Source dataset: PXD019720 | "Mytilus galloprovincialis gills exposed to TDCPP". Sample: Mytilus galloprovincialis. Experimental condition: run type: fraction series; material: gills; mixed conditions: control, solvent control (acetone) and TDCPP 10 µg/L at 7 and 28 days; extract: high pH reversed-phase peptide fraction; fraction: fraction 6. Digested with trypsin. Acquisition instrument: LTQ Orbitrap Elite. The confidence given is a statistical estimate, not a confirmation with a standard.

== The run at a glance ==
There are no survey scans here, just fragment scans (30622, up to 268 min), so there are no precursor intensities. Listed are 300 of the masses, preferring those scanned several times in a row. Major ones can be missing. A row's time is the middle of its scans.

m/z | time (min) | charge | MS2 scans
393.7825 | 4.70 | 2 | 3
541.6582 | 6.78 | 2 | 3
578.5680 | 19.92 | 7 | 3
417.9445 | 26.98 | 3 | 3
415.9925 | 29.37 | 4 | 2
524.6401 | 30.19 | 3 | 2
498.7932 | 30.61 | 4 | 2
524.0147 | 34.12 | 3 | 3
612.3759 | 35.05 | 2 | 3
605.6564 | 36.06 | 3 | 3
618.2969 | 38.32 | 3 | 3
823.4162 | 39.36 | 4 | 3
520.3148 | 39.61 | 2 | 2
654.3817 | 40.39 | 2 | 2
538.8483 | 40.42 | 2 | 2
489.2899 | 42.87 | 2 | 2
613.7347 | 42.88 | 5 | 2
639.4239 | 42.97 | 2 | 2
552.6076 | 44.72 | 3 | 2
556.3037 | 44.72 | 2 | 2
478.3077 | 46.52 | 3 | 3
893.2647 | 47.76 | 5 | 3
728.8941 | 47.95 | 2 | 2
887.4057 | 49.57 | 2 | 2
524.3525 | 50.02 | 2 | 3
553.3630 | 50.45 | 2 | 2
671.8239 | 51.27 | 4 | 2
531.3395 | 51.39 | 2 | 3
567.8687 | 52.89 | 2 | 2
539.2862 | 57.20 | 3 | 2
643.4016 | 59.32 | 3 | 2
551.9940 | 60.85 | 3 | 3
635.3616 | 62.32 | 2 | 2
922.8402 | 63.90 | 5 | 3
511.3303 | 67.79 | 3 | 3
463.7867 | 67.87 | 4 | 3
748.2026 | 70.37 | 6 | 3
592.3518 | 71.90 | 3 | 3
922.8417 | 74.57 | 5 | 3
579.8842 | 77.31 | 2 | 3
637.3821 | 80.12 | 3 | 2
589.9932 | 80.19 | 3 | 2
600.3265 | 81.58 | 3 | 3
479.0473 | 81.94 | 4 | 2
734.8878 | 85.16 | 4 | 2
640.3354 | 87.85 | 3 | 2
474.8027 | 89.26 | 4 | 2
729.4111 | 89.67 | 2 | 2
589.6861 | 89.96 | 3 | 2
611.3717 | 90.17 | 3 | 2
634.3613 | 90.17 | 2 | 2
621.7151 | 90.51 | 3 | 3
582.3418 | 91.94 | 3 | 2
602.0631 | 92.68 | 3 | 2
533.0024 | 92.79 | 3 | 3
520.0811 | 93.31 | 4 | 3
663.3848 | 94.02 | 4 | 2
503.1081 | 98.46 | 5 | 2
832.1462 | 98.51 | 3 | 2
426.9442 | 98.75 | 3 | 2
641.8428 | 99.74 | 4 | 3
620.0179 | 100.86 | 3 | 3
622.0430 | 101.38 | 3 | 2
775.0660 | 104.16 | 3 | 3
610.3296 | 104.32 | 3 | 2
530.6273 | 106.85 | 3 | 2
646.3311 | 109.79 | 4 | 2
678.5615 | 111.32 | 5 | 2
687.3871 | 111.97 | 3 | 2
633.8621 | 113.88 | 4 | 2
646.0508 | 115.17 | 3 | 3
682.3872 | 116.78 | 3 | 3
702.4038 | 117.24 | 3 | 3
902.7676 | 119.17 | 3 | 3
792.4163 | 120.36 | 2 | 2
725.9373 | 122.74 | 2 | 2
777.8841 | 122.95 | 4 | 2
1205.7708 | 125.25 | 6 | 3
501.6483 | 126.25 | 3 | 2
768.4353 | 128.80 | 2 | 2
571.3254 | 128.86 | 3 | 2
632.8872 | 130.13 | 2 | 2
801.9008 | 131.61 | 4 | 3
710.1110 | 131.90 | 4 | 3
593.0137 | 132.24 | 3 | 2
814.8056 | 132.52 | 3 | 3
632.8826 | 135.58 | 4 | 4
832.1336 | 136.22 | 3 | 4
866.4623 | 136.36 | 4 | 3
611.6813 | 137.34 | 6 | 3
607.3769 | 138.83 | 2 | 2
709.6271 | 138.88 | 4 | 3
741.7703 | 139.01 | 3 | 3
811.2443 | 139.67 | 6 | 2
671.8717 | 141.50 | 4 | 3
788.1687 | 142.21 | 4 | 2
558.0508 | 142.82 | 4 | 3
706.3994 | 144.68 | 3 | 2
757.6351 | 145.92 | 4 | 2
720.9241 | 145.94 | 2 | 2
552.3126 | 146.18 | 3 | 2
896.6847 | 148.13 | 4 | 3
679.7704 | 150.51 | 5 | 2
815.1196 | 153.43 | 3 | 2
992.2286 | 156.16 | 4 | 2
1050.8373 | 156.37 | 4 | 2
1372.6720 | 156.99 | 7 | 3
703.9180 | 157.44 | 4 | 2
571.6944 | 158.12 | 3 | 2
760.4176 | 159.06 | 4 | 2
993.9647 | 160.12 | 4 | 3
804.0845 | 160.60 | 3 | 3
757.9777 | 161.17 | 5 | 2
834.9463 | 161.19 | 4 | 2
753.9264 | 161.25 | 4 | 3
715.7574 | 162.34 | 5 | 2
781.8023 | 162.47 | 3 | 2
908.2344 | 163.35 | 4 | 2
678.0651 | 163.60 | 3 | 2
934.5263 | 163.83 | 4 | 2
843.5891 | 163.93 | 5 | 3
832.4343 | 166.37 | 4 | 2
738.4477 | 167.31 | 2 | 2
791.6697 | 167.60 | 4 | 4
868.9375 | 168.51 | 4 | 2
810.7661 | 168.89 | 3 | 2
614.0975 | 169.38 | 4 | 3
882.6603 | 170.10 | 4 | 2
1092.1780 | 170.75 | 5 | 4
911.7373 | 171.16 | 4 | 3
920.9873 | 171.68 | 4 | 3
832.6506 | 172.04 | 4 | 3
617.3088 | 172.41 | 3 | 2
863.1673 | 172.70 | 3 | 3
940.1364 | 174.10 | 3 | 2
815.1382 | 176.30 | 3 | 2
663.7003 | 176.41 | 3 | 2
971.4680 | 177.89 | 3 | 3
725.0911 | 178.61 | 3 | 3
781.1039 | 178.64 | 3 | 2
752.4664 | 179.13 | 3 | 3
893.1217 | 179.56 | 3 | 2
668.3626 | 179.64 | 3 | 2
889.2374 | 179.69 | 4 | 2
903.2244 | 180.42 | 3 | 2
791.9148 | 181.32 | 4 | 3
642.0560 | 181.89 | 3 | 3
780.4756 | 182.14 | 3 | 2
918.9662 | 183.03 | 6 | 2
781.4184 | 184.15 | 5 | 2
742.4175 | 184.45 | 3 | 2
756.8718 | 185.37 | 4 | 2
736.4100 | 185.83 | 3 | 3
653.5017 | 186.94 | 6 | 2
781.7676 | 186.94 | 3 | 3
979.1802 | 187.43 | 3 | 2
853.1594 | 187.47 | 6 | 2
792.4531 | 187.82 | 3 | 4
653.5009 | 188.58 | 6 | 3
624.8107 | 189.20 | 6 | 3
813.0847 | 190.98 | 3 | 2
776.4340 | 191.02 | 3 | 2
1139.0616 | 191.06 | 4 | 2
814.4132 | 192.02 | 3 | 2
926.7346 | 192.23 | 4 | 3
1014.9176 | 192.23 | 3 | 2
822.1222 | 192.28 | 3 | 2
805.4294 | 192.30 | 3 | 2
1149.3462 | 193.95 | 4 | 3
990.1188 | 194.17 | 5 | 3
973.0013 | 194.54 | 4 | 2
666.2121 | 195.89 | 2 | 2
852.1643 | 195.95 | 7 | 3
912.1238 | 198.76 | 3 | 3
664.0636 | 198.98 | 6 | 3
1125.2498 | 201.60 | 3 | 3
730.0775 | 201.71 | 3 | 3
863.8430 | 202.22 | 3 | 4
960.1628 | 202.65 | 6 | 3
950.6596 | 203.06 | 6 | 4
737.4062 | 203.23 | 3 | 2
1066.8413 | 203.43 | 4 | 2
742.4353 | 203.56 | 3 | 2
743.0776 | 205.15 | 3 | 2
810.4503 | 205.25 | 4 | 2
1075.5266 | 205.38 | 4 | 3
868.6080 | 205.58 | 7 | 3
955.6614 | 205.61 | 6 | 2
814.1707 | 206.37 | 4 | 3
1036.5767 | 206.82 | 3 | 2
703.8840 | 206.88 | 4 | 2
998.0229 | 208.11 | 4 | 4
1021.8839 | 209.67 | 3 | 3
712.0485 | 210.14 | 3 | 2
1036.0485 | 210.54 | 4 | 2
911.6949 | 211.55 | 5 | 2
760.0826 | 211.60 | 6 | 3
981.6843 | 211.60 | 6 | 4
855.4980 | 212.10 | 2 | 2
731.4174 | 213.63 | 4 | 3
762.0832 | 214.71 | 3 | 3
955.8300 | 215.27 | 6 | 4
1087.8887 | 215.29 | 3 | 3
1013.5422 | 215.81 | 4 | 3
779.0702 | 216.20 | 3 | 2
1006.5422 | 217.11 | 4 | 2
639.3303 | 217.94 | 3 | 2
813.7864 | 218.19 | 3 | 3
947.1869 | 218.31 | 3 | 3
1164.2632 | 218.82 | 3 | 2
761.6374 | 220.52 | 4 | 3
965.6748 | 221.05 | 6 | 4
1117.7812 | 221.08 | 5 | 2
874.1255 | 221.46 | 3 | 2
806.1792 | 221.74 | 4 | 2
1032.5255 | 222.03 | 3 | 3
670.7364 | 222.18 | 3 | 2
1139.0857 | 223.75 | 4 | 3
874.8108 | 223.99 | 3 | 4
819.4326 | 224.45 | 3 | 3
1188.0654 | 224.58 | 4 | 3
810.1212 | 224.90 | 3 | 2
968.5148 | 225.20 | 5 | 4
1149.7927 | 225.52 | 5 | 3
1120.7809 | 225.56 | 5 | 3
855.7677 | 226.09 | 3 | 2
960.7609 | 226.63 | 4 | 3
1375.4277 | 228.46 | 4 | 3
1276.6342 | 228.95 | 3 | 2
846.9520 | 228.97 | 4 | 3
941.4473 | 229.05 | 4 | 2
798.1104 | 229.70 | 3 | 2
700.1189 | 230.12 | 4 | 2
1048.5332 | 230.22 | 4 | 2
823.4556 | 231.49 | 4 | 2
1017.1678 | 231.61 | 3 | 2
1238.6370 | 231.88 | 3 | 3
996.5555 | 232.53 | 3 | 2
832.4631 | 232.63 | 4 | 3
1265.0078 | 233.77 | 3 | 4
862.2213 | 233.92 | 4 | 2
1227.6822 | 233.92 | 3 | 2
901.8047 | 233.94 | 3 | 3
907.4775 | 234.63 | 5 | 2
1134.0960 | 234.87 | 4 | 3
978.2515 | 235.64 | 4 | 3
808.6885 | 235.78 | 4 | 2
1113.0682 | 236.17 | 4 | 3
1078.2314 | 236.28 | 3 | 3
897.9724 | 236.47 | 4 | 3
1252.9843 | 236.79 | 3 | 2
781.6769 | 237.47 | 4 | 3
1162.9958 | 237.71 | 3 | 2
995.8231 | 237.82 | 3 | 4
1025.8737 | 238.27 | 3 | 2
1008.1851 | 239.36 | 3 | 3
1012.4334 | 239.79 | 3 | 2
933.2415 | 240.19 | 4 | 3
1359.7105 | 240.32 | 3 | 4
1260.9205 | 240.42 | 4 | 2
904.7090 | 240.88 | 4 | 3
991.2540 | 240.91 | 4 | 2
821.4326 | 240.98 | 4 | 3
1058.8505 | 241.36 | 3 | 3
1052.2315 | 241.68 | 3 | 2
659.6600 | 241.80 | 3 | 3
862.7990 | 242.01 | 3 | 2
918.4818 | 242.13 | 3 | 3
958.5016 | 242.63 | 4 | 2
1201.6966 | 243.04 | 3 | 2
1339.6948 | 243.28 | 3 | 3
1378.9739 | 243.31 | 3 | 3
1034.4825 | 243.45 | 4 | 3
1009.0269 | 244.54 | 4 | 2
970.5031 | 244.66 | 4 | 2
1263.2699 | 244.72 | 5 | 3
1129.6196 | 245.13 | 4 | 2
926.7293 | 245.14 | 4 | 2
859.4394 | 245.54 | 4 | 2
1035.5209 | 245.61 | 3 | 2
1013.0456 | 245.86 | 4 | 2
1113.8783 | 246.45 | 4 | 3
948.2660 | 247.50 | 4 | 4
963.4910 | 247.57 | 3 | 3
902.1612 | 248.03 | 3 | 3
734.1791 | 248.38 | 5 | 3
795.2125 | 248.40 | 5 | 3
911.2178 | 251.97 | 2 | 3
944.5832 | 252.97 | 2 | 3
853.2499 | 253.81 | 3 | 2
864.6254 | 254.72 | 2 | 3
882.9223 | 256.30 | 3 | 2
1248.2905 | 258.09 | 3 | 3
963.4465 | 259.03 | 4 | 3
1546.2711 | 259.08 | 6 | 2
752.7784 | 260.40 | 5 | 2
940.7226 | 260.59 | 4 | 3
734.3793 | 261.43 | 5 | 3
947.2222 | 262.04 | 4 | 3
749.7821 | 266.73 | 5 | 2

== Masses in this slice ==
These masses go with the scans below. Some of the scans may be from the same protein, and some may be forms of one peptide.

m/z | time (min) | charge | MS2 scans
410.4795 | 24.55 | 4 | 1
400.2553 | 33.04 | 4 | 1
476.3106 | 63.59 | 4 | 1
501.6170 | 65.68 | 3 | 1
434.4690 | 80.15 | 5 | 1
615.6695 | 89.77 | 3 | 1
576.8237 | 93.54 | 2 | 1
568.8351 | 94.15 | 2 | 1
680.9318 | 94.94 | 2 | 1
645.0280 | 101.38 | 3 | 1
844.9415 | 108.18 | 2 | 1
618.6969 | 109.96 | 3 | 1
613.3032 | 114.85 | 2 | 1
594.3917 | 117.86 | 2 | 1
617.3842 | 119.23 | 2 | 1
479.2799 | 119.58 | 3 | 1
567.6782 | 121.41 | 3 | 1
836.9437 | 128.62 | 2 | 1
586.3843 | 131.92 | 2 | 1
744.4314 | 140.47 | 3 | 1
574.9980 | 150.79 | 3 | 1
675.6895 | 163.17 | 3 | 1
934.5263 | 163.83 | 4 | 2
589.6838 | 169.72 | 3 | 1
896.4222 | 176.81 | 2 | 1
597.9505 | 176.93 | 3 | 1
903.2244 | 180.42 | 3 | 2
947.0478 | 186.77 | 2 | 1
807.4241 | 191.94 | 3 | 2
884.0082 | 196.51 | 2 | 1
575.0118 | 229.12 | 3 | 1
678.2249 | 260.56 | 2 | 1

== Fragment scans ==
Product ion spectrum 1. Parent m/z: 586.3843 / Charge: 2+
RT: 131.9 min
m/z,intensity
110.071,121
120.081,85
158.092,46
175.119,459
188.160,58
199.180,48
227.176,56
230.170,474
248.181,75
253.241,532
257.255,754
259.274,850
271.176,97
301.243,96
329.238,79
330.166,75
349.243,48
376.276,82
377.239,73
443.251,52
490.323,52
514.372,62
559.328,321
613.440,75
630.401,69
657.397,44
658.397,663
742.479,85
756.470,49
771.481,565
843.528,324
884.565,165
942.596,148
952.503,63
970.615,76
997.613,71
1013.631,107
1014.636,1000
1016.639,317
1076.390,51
Matched peaks: b4 658.40 | b5 771.48 | intact tag 230.17 | y1 175.12 | y7 843.53 | b3 559.33 | b6 884.57 | y2-NH3 271.18 | a1 301.24 | y6 742.48 | b1 329.24 | y5 613.44 | internal-TEV 330.17 | a4 630.40 | y4 514.37 | internal-TEVI 443.25 | y1-NH3 158.09
Candidates, best first:
#1 [TMT6plex]-VTEVILIR (secure)
From: Heterogeneous nuclear ribonucleoprotein G (MGAL_10B022968, A0A8B6DM48)

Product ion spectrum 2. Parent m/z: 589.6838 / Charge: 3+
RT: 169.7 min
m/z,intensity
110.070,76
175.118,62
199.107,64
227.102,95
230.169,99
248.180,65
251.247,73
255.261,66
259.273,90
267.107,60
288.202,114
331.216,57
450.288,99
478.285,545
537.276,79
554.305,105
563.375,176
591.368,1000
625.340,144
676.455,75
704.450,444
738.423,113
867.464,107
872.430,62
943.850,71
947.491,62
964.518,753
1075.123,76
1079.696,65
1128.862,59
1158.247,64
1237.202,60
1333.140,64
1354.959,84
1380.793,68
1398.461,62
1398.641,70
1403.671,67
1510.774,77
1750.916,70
Matched peaks: b3 591.37 | y8 964.52 | b2 478.29 | b4 704.45 | a3 563.38 | y5 625.34 | y2 288.20 | y6 738.42 | y7 867.46 | y4 554.31 | a2 450.29 | intact tag 230.17 | internal-PE 227.10 | y4-NH3 537.28 | immonium H 110.07 | a4 676.46 | internal-PE-CO 199.11 | y8-NH3 947.49 | y1 175.12 | internal-HE 267.11 | b1 331.22
Candidates, best first:
#1 [TMT6plex]-TFLIVPELAHELR (secure)
From: 5'-nucleotidase (MGAL_10B049429, A0A8B6F3T1)

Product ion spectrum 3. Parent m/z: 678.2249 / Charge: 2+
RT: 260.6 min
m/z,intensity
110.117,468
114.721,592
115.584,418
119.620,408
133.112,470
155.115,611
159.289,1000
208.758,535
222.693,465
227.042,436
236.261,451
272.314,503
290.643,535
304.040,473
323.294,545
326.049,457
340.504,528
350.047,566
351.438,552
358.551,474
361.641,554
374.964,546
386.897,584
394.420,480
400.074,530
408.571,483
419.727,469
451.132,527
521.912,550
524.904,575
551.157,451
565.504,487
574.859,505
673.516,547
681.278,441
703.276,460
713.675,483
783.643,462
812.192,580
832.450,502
Matched peaks: nothing assigned
Candidates, best first: no peptide assigned

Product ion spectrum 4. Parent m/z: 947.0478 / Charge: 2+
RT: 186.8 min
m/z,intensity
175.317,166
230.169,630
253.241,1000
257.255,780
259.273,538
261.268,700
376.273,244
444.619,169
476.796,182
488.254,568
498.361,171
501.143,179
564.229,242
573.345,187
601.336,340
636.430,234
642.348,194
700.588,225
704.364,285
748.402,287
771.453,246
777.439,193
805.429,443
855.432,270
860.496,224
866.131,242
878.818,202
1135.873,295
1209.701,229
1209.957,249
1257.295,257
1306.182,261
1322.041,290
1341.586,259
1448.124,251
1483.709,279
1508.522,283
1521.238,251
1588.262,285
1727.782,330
Matched peaks: intact tag 230.17 | b2 488.25 | b5 805.43 | b3 601.34 | b4 748.40 | y1 376.27 | y3 636.43 | y8^2 573.35
Candidates, best first:
#1 [TMT6plex]-EEIFGPVQQIFK[TMT6plex] (secure)
From: aldehyde dehydrogenase (NAD(+)) (MGAL_10B092380B, A0A8B6DV58)

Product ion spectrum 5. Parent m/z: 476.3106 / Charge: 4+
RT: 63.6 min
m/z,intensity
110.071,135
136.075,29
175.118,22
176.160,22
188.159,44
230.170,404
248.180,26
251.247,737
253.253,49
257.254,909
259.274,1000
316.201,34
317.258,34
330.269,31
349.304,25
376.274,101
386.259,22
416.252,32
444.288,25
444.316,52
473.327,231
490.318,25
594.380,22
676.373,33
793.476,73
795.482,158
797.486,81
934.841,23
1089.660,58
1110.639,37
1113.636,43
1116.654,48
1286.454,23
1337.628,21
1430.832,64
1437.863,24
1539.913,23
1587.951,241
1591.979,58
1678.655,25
Matched peaks: intact tag 230.17 | y2 473.33 | y1 376.27 | b3^2 416.25
Candidates, best first:
#1 [TMT6plex]-EK[TMT6plex]DIQK[TMT6plex]PK[TMT6plex] (uncertain)
From: non-specific serine/threonine protein kinase (MGAL_10B034159, A0A8B6E2E6), if the peptide is right

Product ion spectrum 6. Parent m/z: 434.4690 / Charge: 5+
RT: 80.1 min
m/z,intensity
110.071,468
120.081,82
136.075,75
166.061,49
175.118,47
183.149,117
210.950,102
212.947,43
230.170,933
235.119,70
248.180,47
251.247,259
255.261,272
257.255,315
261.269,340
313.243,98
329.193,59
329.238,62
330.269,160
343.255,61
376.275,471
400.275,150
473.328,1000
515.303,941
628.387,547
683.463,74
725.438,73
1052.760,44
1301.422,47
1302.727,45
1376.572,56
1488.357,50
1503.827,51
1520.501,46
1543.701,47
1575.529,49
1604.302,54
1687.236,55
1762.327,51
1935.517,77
Matched peaks: y2 473.33 | b3 515.30 | intact tag 230.17 | b4 628.39 | y1 376.28 | immonium H 110.07 | b2 400.28 | y4 683.46 | b5 725.44 | internal-PH 235.12 | b1 329.24
Candidates, best first:
#1 [TMT6plex]-VADLPHEHK[TMT6plex]PLPK[TMT6plex] (secure)
From: non-specific serine/threonine protein kinase (MGAL_10B034159, A0A8B6E2E6)

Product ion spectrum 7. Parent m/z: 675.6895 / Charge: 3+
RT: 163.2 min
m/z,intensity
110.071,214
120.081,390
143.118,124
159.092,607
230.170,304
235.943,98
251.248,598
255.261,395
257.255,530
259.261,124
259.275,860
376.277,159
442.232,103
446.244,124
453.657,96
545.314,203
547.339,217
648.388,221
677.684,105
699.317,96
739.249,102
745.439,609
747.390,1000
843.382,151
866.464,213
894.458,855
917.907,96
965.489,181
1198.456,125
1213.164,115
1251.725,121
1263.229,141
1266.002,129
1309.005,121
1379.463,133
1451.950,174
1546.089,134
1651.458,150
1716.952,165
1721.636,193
Matched peaks: b5 747.39 | b6 894.46 | y5 745.44 | immonium W 159.09 | immonium F 120.08 | intact tag 230.17 | y4 648.39 | y3 547.34 | a6 866.46 | b3 545.31 | b7 965.49 | y1 376.28 | b2 446.24
Candidates, best first:
#1 [TMT6plex]-ESVMAFAWEPTGNK[TMT6plex] (secure)
From: Eukaryotic translation initiation factor 3 subunit B (MGAL_10B008945, A0A8B6GEQ8)

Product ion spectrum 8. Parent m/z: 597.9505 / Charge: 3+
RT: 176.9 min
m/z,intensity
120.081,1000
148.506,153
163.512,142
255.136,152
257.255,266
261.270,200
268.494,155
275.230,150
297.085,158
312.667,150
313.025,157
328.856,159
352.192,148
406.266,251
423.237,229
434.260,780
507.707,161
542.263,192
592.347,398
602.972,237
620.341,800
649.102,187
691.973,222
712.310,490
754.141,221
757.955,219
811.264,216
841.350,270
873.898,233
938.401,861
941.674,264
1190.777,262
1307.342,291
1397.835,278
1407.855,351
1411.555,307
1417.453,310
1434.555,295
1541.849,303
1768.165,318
Matched peaks: immonium F 120.08 | y7 938.40 | b3 620.34 | b2 434.26 | y5 712.31 | a3 592.35 | y6 841.35 | a2 406.27 | y3 423.24
Candidates, best first:
#1 [TMT6plex]-GFWFSPEC[Carbamidomethyl]EFTR (secure)
From: Argininosuccinate synthase (MGAL_10B048083, A0A8B6HSX4)

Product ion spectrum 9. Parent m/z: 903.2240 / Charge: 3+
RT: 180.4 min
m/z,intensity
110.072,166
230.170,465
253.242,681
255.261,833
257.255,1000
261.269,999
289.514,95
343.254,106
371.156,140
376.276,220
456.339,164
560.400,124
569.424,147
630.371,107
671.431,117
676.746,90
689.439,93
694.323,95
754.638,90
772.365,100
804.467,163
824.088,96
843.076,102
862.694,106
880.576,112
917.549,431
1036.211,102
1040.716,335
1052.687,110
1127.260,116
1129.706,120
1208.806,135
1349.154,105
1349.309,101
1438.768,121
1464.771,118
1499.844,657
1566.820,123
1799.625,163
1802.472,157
Matched peaks: y12 1499.84 | intact tag 230.17 | y6 917.55 | b5 1040.72 | y1 376.28 | b2 456.34 | y5 804.47 | b3 569.42 | internal-PTGD 371.16 | b7 1208.81 | y3 560.40 | y8 1129.71 | y4-H2O 671.43 | b1 343.25 | y4 689.44
Candidates, best first:
#1 [TMT6plex]-ILLK[TMT6plex]NPAPTGDVLLDEALK[TMT6plex] (secure)
From: Golgi phosphoprotein 3 (MGAL_10B050106, A0A8B6F603)

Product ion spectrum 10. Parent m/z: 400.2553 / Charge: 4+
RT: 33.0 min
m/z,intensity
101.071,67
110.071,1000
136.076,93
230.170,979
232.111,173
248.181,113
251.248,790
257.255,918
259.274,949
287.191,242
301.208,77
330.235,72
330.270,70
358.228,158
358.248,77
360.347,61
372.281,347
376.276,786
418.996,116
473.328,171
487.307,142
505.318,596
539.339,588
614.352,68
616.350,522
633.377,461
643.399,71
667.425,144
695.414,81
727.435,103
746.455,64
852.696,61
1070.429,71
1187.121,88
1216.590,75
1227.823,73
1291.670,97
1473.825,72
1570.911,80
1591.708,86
Matched peaks: immonium H 110.07 | intact tag 230.17 | y1 376.28 | y2 505.32 | y3-NH3 616.35 | y3 633.38 | b1 358.23 | y2-H2O 487.31 | b2^2 358.25 | a1 330.24 | immonium Q 101.07 | y4 746.46
Candidates, best first:
#1 [TMT6plex]-QK[TMT6plex]HLQEK[TMT6plex] (secure)
From: Stromal membrane-associated protein (MGAL_10B069928, A0A8B6GB04)

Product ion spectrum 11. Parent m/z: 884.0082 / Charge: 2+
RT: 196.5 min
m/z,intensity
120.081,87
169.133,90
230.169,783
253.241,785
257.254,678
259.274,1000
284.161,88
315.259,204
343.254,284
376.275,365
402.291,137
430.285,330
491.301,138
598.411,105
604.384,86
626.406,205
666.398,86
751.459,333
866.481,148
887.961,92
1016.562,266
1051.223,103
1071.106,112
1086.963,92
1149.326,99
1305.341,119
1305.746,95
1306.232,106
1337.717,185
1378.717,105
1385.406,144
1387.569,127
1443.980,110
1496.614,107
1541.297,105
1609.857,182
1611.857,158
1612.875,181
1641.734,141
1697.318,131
Matched peaks: intact tag 230.17 | y1 376.28 | y4 751.46 | b2 430.29 | b1 343.25 | b7 1016.56 | b4 626.41 | a1 315.26 | y9 1337.72 | y5 866.48 | y2 491.30 | a2 402.29 | a4 598.41 | internal-SPV 284.16 | immonium F 120.08 | y3 604.38
Candidates, best first:
#1 [TMT6plex]-LSPVFQDFLDK[TMT6plex] (secure)
From: non-specific serine/threonine protein kinase (MGAL_10B034159, A0A8B6E2E6)

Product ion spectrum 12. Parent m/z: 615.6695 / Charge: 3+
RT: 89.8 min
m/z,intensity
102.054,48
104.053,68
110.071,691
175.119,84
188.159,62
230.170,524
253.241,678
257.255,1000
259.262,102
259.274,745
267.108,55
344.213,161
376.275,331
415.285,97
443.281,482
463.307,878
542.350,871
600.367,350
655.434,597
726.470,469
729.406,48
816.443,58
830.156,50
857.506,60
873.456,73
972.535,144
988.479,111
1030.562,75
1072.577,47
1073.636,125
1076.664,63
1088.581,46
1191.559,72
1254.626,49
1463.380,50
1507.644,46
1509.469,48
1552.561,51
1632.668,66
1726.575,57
Matched peaks: y2 463.31 | b3 542.35 | immonium H 110.07 | b4 655.43 | intact tag 230.17 | b2 443.28 | b5 726.47 | y3 600.37 | y1 376.28 | b1 344.21 | b7 972.54 | y7 988.48 | a2 415.29 | y6 873.46 | immonium M 104.05 | b6 857.51 | y5 816.44 | internal-EH 267.11 | y4 729.41 | immonium E 102.05
Candidates, best first:
#1 [TMT6plex]-NVVIAMDGSEHSK[TMT6plex] (secure)
From: UspA domain-containing protein (MGAL_10B019192, A0A8B6FQ78)

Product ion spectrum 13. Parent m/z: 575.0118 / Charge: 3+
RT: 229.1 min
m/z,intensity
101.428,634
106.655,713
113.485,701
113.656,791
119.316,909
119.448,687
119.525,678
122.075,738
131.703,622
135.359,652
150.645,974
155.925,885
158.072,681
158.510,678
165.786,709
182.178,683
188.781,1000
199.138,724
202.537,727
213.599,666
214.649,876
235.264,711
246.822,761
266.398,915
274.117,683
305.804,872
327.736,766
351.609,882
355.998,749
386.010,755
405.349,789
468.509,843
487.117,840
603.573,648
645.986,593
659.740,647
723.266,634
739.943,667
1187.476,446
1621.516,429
Matched peaks: nothing assigned
Candidates, best first: unidentified

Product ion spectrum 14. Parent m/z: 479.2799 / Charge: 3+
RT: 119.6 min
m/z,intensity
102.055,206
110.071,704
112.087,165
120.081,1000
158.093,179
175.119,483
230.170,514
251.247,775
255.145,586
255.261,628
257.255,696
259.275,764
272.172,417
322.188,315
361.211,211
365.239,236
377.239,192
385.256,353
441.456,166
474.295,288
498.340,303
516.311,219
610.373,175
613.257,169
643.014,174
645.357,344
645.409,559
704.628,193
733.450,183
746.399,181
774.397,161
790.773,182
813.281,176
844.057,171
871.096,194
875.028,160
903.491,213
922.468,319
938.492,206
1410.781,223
Matched peaks: immonium F 120.08 | y2-NH3 255.15 | y5 645.41 | intact tag 230.17 | y1 175.12 | y2 272.17 | y3 385.26 | b3-NH3 645.36 | y4 498.34 | b2-NH3 516.31 | y7 903.49 | immonium E 102.06 | b5 938.49 | b1 377.24 | y1-NH3 158.09 | immonium R-NH3 112.09 | b4-NH3 774.40
Candidates, best first:
#1 [TMT6plex]-FREEFILPR (secure)
From: LisH domain-containing protein (MGAL_10B088126, A0A8B6GI49)

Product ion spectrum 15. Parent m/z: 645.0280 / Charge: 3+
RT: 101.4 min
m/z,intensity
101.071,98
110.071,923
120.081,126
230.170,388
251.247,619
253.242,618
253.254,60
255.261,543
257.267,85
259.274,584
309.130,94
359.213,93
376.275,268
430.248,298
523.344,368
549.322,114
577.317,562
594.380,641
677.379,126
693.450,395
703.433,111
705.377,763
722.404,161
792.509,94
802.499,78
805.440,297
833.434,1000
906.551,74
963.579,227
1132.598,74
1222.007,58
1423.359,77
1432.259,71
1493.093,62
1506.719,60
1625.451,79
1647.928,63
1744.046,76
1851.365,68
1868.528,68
Matched peaks: b5 833.43 | immonium H 110.07 | b4 705.38 | y3 594.38 | b3 577.32 | y4 693.45 | intact tag 230.17 | y2 523.34 | b2 430.25 | a5 805.44 | y1 376.28 | y7 963.58 | immonium F 120.08 | a4 677.38 | a3 549.32 | immonium Q 101.07 | internal-HGN 309.13 | y5 792.51 | b1 359.21 | y6 906.55
Candidates, best first:
#1 [TMT6plex]-EAFQQHGNVVAFK[TMT6plex] (secure)
From: Polypyrimidine tract-binding protein 1 (MGAL_10B090586, A0A8B6BKT4)

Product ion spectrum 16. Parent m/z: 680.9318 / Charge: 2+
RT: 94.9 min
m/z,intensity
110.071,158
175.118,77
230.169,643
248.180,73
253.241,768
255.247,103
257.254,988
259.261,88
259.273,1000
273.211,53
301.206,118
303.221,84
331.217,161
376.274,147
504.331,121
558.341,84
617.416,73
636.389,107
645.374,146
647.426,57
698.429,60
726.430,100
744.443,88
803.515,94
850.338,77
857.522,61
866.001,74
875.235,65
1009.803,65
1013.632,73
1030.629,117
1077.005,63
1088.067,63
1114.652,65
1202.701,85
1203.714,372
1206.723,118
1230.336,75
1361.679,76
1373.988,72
Matched peaks: intact tag 230.17 | b1 331.22 | y1 376.27 | b5 645.37 | y2 504.33 | b6-H2O 726.43 | y5 803.52 | b6 744.44 | a1 303.22 | b4 558.34 | y3 617.42 | b7 857.52
Candidates, best first:
#1 [TMT6plex]-TAVGSVLQK[TMT6plex] (secure)
From: a variant or close relative of Rieske domain-containing protein (MGAL_10B086507, A0A8B6CDT6)

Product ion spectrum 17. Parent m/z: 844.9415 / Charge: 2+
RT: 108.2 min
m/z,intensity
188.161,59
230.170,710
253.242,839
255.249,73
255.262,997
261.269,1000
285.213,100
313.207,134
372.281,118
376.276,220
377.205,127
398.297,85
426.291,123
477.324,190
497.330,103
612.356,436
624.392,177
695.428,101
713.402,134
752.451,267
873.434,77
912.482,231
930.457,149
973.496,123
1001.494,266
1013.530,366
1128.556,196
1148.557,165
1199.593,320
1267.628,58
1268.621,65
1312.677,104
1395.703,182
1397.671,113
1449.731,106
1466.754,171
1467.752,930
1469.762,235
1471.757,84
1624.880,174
Matched peaks: intact tag 230.17 | b4-CH4SO 612.36 | y7 1013.53 | y9 1199.59 | y5 752.45 | b8-CH4SO 1001.49 | y6 912.48 | y1 376.28 | y8 1128.56 | y2 477.32 | y3 624.39 | b9-CH4SO 1148.56 | b7-CH4SO 930.46 | b5-CH4SO 713.40 | b1 377.21 | b2-CH4SO 426.29 | y10 1312.68 | b3-CH4SO 497.33 | y4 695.43 | b6-CH4SO 873.43
Candidates, best first:
#1 [TMT6plex]-M[Oxidation]LADTC[Carbamidomethyl]GAFTK[TMT6plex] (secure)
From: Peroxiredoxin-5 (MGAL_10B088510, A0A8B6GKK6)

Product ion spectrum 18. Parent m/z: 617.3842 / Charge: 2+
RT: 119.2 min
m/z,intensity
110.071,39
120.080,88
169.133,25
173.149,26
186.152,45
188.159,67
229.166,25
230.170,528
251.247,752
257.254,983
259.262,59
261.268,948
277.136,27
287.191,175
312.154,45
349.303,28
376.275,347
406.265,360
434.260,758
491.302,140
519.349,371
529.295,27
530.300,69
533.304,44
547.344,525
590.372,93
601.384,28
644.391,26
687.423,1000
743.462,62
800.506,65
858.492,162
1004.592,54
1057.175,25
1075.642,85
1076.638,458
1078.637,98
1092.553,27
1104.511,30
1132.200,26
Matched peaks: y4 687.42 | b2 434.26 | intact tag 230.17 | b3 547.34 | a3 519.35 | a2 406.27 | y1 376.28 | b1 287.19 | b6 858.49 | y2 491.30 | y3 590.37 | immonium F 120.08 | y5 800.51 | b5 743.46 | internal-PVD 312.15 | b4 644.39
Candidates, best first:
#1 [TMT6plex]-GFIPVDK[TMT6plex] (secure)
From: Rieske domain-containing protein (MGAL_10B086507, A0A8B6CDT6)

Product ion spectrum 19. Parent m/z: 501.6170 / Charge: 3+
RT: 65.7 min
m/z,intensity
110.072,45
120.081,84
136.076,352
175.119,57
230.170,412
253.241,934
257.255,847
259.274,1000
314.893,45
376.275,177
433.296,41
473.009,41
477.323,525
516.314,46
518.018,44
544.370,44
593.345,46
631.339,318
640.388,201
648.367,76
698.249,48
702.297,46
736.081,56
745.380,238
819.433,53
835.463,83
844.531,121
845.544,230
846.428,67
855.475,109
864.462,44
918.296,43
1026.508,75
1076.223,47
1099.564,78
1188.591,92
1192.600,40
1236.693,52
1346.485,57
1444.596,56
Matched peaks: y2 477.32 | intact tag 230.17 | immonium Y 136.08 | b3-NH3 631.34 | b4-NH3 745.38 | y3 640.39 | y1 376.28 | y5 855.48 | immonium F 120.08 | y7-H2O 1099.56 | b3 648.37 | b5-NH3 846.43 | b2-NH3 516.31
Candidates, best first:
#1 [TMT6plex]-RFDNTYTK[TMT6plex] (secure)
From: Uncharacterized protein (MGAL_10B030467, A0A8B6CKW7)

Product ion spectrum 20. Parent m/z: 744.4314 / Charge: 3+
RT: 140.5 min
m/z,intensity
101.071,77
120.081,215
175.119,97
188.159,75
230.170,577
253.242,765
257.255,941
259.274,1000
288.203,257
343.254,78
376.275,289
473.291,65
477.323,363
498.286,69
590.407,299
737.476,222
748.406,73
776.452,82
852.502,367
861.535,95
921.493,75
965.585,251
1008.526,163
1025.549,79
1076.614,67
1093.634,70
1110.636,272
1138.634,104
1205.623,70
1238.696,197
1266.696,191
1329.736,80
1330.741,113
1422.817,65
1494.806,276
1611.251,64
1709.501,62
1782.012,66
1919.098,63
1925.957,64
Matched peaks: intact tag 230.17 | y5 852.50 | y2 477.32 | y3 590.41 | y1 376.28 | b11 1494.81 | y6 965.59 | y4 737.48 | immonium F 120.08 | a9 1238.70 | b9 1266.70 | b7-NH3 1008.53 | b8 1138.63 | b7 1025.55 | immonium Q 101.07 | b6-NH3 921.49 | y7 1093.63 | b2-NH3 498.29 | y7-NH3 1076.61
Candidates, best first:
#1 [TMT6plex]-ERPPTQSLQIDFLTK[TMT6plex] (secure)
From: Dynactin subunit 6 (MGAL_10B062305, A0A8B6EB49)

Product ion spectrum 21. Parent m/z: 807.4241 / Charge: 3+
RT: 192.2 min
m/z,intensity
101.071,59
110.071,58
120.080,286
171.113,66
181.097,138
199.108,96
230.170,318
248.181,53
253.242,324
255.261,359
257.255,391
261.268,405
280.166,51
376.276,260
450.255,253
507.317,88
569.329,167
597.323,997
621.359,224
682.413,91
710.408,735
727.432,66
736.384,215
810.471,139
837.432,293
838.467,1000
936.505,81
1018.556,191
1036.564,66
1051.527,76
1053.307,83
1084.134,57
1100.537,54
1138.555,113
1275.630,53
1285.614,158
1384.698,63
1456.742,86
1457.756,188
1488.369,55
Matched peaks: b5 838.47 | b3 597.32 | b4 710.41 | intact tag 230.17 | y5 837.43 | immonium F 120.08 | y1 376.28 | b2 450.26 | y3 621.36 | y4 736.38 | b7-H2O 1018.56 | a3 569.33 | a5 810.47 | internal-PT-H2O 181.10 | y8 1138.56 | internal-PT 199.11 | a4 682.41 | y2 507.32 | y6 936.51 | y7 1051.53 | b7 1036.56 | internal-PT-CO 171.11 | y10 1384.70 | immonium Q 101.07
Candidates, best first:
#1 [TMT6plex]-GYFIQPTVFSDVTDNMK[TMT6plex] (secure)
From: aldehyde dehydrogenase (NAD(+)) (MGAL_10B092380B, A0A8B6DV58)

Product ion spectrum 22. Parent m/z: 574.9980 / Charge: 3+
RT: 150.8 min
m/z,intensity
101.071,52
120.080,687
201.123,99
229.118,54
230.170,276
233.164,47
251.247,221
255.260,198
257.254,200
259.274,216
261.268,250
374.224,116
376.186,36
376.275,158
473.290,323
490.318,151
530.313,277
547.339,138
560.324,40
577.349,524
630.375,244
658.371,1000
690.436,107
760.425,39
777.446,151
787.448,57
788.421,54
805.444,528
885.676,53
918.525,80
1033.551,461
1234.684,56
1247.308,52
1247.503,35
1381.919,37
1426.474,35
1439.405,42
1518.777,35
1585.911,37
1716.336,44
Matched peaks: b5 658.37 | immonium F 120.08 | b6 805.44 | y3 577.35 | b8 1033.55 | b3 473.29 | b4 530.31 | intact tag 230.17 | a5 630.38 | y1 376.28 | y2 490.32 | a6 777.45 | b2 374.22 | y4 690.44 | internal-LS 201.12 | b7 918.53 | y5-H2O 787.45 | internal-LD 229.12 | immonium Q 101.07 | y3-NH3 560.32 | internal-FLD 376.19
Candidates, best first:
#1 [TMT6plex]-GSVGQFLDLSNK[TMT6plex] (secure)
From: Adenylyl cyclase-associated protein (MGAL_10B048341, A0A8B6HDD1)

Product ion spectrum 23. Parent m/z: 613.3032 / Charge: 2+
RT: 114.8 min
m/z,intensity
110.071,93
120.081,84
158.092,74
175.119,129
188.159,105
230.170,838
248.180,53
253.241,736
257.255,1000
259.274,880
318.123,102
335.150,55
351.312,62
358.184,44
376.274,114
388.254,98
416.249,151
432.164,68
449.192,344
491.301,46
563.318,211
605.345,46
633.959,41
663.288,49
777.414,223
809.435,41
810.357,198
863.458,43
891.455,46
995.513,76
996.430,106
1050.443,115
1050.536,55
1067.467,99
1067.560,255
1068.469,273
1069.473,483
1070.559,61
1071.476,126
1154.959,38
Matched peaks: intact tag 230.17 | y3 449.19 | b4 777.41 | b2 563.32 | y6 810.36 | b1 416.25 | y1 175.12 | y2-NH3 318.12 | a1 388.25 | immonium F 120.08 | y1-NH3 158.09 | y3-NH3 432.16 | y2 335.15 | y5 663.29 | b5 891.46 | a5 863.46
Candidates, best first:
#1 [TMT6plex]-WFVDNC[Carbamidomethyl]R (secure)
From: UspA domain-containing protein (MGAL_10B019192, A0A8B6FQ78)

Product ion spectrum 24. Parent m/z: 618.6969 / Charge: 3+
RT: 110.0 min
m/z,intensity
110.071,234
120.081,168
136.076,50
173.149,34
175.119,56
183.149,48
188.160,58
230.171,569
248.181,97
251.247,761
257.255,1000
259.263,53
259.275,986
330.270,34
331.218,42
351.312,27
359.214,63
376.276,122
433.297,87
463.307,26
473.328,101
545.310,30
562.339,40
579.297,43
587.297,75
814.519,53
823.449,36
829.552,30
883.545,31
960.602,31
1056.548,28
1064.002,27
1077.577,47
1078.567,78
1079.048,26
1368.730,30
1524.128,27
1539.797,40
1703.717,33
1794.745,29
Matched peaks: intact tag 230.17 | immonium F 120.08 | y1 376.28 | y2 433.30 | y3 562.34 | y5 823.45 | b4 960.60 | y3-NH3 545.31 | b3 829.55
Candidates, best first:
#1 [TMT6plex]-K[TMT6plex]IEMANFEGK[TMT6plex] (probable)
From: EGF-like domain-containing protein (MGAL_10B073801, A0A8B6BGT3)

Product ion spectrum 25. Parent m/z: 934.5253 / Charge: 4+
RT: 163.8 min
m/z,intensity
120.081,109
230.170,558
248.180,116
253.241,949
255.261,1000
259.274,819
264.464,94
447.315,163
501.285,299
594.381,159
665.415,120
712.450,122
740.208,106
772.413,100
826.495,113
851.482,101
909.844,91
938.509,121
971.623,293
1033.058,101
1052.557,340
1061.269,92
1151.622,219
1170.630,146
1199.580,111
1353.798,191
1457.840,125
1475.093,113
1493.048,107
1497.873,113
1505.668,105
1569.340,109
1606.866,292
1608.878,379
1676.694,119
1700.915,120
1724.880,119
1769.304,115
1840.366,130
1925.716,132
Matched peaks: intact tag 230.17 | y24-H2O^2 1608.88 | y8 1052.56 | b3 501.29 | b5 971.62 | y9 1151.62 | b9 1353.80 | y2 447.32 | y3 594.38 | internal-PGTK[TMT6plex]V 712.45 | y7 938.51 | y4 665.42 | internal-PGTK[TMT6plex]VN 826.50 | immonium F 120.08 | y6 851.48
Candidates, best first:
#1 [TMT6plex]-VGDK[TMT6plex]LPAVDLFENDPGTK[TMT6plex]VNSGEAFAK[TMT6plex] (probable)
From: Peroxiredoxin-5 (MGAL_10B088510, A0A8B6GKK6)

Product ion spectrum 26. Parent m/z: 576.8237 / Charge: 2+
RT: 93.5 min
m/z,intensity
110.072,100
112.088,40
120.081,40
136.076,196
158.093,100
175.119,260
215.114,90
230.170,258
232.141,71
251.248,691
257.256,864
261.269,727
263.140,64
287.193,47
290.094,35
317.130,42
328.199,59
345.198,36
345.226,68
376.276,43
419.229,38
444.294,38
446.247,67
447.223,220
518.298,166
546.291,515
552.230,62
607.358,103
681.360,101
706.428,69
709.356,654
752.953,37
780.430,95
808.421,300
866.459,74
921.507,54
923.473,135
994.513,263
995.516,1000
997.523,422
Matched peaks: b4 709.36 | b3 546.29 | b5 808.42 | y1 175.12 | intact tag 230.17 | b2 447.22 | immonium Y 136.08 | a3 518.30 | y5 607.36 | a4 681.36 | y1-NH3 158.09 | a5 780.43 | y2-NH3 215.11 | y7 866.46 | y2 232.14 | y6 706.43 | y3 345.23 | y3-NH3 328.20 | b6 921.51 | b1 287.19 | immonium R-NH3 112.09 | y4 444.29 | a2 419.23
Candidates, best first:
#1 [TMT6plex]-GC[Carbamidomethyl]VYVLGR (secure)
From: Argininosuccinate synthase (MGAL_10B048083, A0A8B6HSX4)

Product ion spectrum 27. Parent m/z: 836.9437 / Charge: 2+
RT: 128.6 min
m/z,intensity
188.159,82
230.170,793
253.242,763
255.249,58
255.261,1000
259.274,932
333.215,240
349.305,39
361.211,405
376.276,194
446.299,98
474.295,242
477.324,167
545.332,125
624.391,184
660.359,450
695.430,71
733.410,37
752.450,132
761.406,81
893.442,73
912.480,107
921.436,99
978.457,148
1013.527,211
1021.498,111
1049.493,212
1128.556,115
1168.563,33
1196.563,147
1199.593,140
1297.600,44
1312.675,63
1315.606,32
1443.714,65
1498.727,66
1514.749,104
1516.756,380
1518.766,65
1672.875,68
Against scan 17, the neutral mass is about 16.00 Da lighter. The peaks in common include that scan's y3, y4, y5, y6, y7, y8, y9 and y10. Moved by the same mass: that scan's b1 to 361.21.
Matched peaks: intact tag 230.17 | b4 660.36 | b1 361.21 | b2 474.30 | a1 333.22 | b8 1049.49 | y7 1013.53 | y1 376.28 | y3 624.39 | y2 477.32 | b7 978.46 | b9 1196.56 | y9 1199.59 | y5 752.45 | b3 545.33 | y8 1128.56 | a8 1021.50 | y6 912.48 | b6 921.44 | a2 446.30 | b5 761.41 | a6 893.44 | y4 695.43 | parent 1672.88 | y10 1312.68 | b10 1297.60 | a5 733.41 | a9 1168.56
Candidates, best first:
#1 [TMT6plex]-MLADTC[Carbamidomethyl]GAFTK[TMT6plex] (secure)
From: Peroxiredoxin-5 (MGAL_10B088510, A0A8B6GKK6)

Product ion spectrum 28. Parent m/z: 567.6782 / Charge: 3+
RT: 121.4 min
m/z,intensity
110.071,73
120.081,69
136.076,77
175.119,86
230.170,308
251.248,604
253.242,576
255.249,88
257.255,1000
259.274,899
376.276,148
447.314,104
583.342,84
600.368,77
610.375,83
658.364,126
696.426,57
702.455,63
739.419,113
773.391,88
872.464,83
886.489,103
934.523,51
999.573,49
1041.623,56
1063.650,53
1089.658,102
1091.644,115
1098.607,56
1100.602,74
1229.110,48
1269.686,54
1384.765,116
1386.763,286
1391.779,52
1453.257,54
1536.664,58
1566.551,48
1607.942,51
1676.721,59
Matched peaks: intact tag 230.17 | y1 376.28 | b5 1091.64 | y4 739.42 | y2 447.31 | y5 886.49 | y3 610.38 | immonium Y 136.08 | immonium F 120.08 | b2 702.46 | a5 1063.65 | y6 999.57
Candidates, best first:
#1 [TMT6plex]-K[TMT6plex]DLFEYAK[TMT6plex] (probable)
From: Argininosuccinate synthase (MGAL_10B048083, A0A8B6HSX4)
Likely co-fragmented peptide: [TMT6plex]-RVDILVDVANQAR (3+, m/z 566.67): y1 175.12 | b3 600.37 | y6 658.36 | y7 773.39 | y8 872.46

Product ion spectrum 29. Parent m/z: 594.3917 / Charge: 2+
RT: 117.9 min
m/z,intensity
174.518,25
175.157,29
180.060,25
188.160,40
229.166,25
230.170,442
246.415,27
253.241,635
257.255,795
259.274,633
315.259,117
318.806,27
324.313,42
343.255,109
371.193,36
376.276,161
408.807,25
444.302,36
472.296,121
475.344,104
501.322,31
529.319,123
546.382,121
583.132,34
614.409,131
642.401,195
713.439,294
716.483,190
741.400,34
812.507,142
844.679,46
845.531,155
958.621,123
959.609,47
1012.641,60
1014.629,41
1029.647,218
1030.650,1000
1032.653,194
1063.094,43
Matched peaks: intact tag 230.17 | b5 713.44 | b4 642.40 | y5 716.48 | y1 376.28 | y6 845.53 | b6 812.51 | a4 614.41 | b3 529.32 | y3 546.38 | b2 472.30 | a1 315.26 | b1 343.26 | y2 475.34 | internal-EGLA 371.19 | a2 444.30 | a3 501.32
Candidates, best first:
#1 [TMT6plex]-LEGLAVK[TMT6plex] (probable)
From: Adenylyl cyclase-associated protein (MGAL_10B048341, A0A8B6HDD1)

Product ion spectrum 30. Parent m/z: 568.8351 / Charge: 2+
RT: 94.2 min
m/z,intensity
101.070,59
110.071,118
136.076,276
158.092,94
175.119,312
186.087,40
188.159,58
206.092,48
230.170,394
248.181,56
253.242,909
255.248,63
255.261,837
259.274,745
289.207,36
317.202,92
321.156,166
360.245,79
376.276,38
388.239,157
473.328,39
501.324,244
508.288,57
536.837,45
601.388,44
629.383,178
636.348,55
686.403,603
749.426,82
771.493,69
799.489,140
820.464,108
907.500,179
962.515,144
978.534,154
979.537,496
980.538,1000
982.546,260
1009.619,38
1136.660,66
Matched peaks: b5 686.40 | intact tag 230.17 | y1 175.12 | immonium Y 136.08 | b3 501.32 | b4 629.38 | y2-NH3 321.16 | b2 388.24 | b6 799.49 | y7 820.46 | y1-NH3 158.09 | b1 317.20 | y6 749.43 | a2 360.25 | a6 771.49 | parent 1136.66 | immonium Q 101.07 | y4 508.29 | y5 636.35 | a4 601.39 | a3 473.33 | a1 289.21
Candidates, best first:
#1 [TMT6plex]-SALQGLYR (secure)
From: Complex III subunit 9 (MGAL_10B019433, A0A8B6E2D1)

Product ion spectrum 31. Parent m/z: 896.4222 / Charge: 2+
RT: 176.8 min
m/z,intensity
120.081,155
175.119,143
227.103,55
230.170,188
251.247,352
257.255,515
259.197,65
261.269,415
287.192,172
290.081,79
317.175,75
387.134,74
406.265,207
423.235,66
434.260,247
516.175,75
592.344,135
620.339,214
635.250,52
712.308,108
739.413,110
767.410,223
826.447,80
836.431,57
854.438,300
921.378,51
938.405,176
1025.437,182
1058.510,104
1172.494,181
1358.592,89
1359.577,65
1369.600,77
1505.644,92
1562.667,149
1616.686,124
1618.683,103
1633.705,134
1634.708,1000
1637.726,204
The same neutral mass as scan 8, at another charge and at about the same time. The peaks in common include scan 8's b2, b3, y3, y5 and y7.
Matched peaks: b5 854.44 | b2 434.26 | b4 767.41 | b3 620.34 | a2 406.27 | intact tag 230.17 | y8 1025.44 | y9 1172.49 | y7 938.41 | b1 287.19 | immonium F 120.08 | y1 175.12 | a3 592.34 | a4 739.41 | y5 712.31 | y11 1505.64 | y10 1358.59 | a5 826.45 | internal-EC[Carbamidomethyl] 290.08 | b9 1369.60 | internal-PEC[Carbamidomethyl]E 516.18 | internal-PEC[Carbamidomethyl] 387.13 | y3 423.24 | a1 259.20 | b5-H2O 836.43 | internal-PE 227.10 | y7-NH3 921.38
Candidates, best first:
#1 [TMT6plex]-GFWFSPEC[Carbamidomethyl]EFTR (secure)
From: Argininosuccinate synthase (MGAL_10B048083, A0A8B6HSX4)

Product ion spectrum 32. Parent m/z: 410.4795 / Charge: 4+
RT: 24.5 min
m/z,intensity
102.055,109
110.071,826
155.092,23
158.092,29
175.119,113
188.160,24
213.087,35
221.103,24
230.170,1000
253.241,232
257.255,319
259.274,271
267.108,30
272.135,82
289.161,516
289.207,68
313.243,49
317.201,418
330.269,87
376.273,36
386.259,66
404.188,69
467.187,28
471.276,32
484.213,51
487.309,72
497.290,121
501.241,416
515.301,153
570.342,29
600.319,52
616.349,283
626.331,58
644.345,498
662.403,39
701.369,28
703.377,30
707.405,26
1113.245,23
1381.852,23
Matched peaks: intact tag 230.17 | immonium H 110.07 | y2 289.16 | b4 644.35 | b1 317.20 | y4 501.24 | a4 616.35 | b3 515.30 | b3-H2O 497.29 | y1 175.12 | immonium E 102.06 | y2-NH3 272.14 | a3 487.31 | y3 404.19 | a1 289.21 | a2 386.26 | b4-H2O 626.33 | y4-NH3 484.21 | internal-PD 213.09 | internal-EH 267.11 | internal-K[TMT6plex]PD 570.34 | y1-NH3 158.09 | internal-HK[TMT6plex]PD 707.41
Candidates, best first:
#1 [TMT6plex]-SPTEHK[TMT6plex]PDNR (secure)
From: Rieske domain-containing protein (MGAL_10B086507, A0A8B6CDT6)

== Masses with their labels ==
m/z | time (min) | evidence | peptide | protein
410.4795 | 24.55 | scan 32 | [TMT6plex]-SPTEHK[TMT6plex]PDNR | Rieske domain-containing protein (A0A8B6CDT6)
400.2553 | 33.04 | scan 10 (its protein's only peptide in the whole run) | [TMT6plex]-QK[TMT6plex]HLQEK[TMT6plex] | Stromal membrane-associated protein (A0A8B6GB04) (rests on one peptide)
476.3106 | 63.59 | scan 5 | [TMT6plex]-EK[TMT6plex]DIQK[TMT6plex]PK[TMT6plex] (uncertain) | non-specific serine/threonine protein kinase (A0A8B6E2E6), if the peptide is right
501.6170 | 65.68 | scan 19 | [TMT6plex]-RFDNTYTK[TMT6plex] | Uncharacterized protein (A0A8B6CKW7)
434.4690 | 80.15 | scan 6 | [TMT6plex]-VADLPHEHK[TMT6plex]PLPK[TMT6plex] | non-specific serine/threonine protein kinase (A0A8B6E2E6)
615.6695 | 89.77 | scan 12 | [TMT6plex]-NVVIAMDGSEHSK[TMT6plex] | UspA domain-containing protein (A0A8B6FQ78)
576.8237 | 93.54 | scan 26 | [TMT6plex]-GC[Carbamidomethyl]VYVLGR | Argininosuccinate synthase (A0A8B6HSX4)
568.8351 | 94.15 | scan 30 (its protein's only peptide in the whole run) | [TMT6plex]-SALQGLYR | Complex III subunit 9 (A0A8B6E2D1) (rests on one peptide)
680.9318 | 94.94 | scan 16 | [TMT6plex]-TAVGSVLQK[TMT6plex] | a variant or close relative of Rieske domain-containing protein (A0A8B6CDT6)
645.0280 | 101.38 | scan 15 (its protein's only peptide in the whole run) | [TMT6plex]-EAFQQHGNVVAFK[TMT6plex] | Polypyrimidine tract-binding protein 1 (A0A8B6BKT4) (rests on one peptide)
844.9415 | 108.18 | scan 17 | [TMT6plex]-M[Oxidation]LADTC[Carbamidomethyl]GAFTK[TMT6plex] | Peroxiredoxin-5 (A0A8B6GKK6)
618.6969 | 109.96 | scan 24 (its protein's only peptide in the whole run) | [TMT6plex]-K[TMT6plex]IEMANFEGK[TMT6plex] | EGF-like domain-containing protein (A0A8B6BGT3) (rests on one peptide)
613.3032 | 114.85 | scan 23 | [TMT6plex]-WFVDNC[Carbamidomethyl]R | UspA domain-containing protein (A0A8B6FQ78)
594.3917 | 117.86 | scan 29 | [TMT6plex]-LEGLAVK[TMT6plex] | Adenylyl cyclase-associated protein (A0A8B6HDD1)
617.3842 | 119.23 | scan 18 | [TMT6plex]-GFIPVDK[TMT6plex] | Rieske domain-containing protein (A0A8B6CDT6)
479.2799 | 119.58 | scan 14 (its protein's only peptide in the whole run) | [TMT6plex]-FREEFILPR | LisH domain-containing protein (A0A8B6GI49) (rests on one peptide)
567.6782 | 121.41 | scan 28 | [TMT6plex]-K[TMT6plex]DLFEYAK[TMT6plex] | Argininosuccinate synthase (A0A8B6HSX4)
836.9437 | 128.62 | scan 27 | [TMT6plex]-MLADTC[Carbamidomethyl]GAFTK[TMT6plex] | Peroxiredoxin-5 (A0A8B6GKK6)
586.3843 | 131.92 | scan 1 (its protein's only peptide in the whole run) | [TMT6plex]-VTEVILIR | Heterogeneous nuclear ribonucleoprotein G (A0A8B6DM48) (rests on one peptide)
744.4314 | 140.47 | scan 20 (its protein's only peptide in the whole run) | [TMT6plex]-ERPPTQSLQIDFLTK[TMT6plex] | Dynactin subunit 6 (A0A8B6EB49) (rests on one peptide)
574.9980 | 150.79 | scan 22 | [TMT6plex]-GSVGQFLDLSNK[TMT6plex] | Adenylyl cyclase-associated protein (A0A8B6HDD1)
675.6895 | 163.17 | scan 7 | [TMT6plex]-ESVMAFAWEPTGNK[TMT6plex] | Eukaryotic translation initiation factor 3 subunit B (A0A8B6GEQ8)
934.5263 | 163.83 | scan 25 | [TMT6plex]-VGDK[TMT6plex]LPAVDLFENDPGTK[TMT6plex]VNSGEAFAK[TMT6plex] | Peroxiredoxin-5 (A0A8B6GKK6)
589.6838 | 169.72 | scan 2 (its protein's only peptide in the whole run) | [TMT6plex]-TFLIVPELAHELR | 5'-nucleotidase (A0A8B6F3T1) (rests on one peptide)
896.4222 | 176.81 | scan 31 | [TMT6plex]-GFWFSPEC[Carbamidomethyl]EFTR | Argininosuccinate synthase (A0A8B6HSX4)
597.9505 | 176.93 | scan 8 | [TMT6plex]-GFWFSPEC[Carbamidomethyl]EFTR | Argininosuccinate synthase (A0A8B6HSX4)
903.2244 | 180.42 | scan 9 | [TMT6plex]-ILLK[TMT6plex]NPAPTGDVLLDEALK[TMT6plex] | Golgi phosphoprotein 3 (A0A8B6F603)
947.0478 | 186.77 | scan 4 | [TMT6plex]-EEIFGPVQQIFK[TMT6plex] | aldehyde dehydrogenase (NAD(+)) (A0A8B6DV58)
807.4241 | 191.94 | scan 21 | [TMT6plex]-GYFIQPTVFSDVTDNMK[TMT6plex] | aldehyde dehydrogenase (NAD(+)) (A0A8B6DV58)
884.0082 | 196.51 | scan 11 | [TMT6plex]-LSPVFQDFLDK[TMT6plex] | non-specific serine/threonine protein kinase (A0A8B6E2E6)
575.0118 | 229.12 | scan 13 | unassigned | -
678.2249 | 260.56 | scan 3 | unassigned | -

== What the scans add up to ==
- Scans 4 and 21: 2 peptides of aldehyde dehydrogenase (NAD(+)) (MGAL_10B092380B, A0A8B6DV58). These scans cover residues 205-221 and 225-236 of its 338 residues.
- Scans 6 and 11: 2 peptides of non-specific serine/threonine protein kinase (MGAL_10B034159, A0A8B6E2E6). These scans cover residues 22-34 and 472-482 of its 526 residues. Scan 5 may belong here too.
- Scans 8, 26, 28 and 31: 3 peptides of Argininosuccinate synthase (MGAL_10B048083, A0A8B6HSX4). These scans cover residues 159-166, 325-336 and 357-364 of its 412 residues.
- Scans 12 and 23: 2 peptides of UspA domain-containing protein (MGAL_10B019192, A0A8B6FQ78). These scans cover residues 11-23 and 28-34 of its 160 residues.
- Scans 16, 18 and 32: 3 peptides of Rieske domain-containing protein (MGAL_10B086507, A0A8B6CDT6) or of its close relatives.
- Scans 17, 25 and 27: 2 peptides of Peroxiredoxin-5 (MGAL_10B088510, A0A8B6GKK6). These scans cover residues 36-62 and 127-137 of its 190 residues.
- Scans 22 and 29: 2 peptides of Adenylyl cyclase-associated protein (MGAL_10B048341, A0A8B6HDD1). These scans cover residues 117-123 and 151-162 of its 179 residues.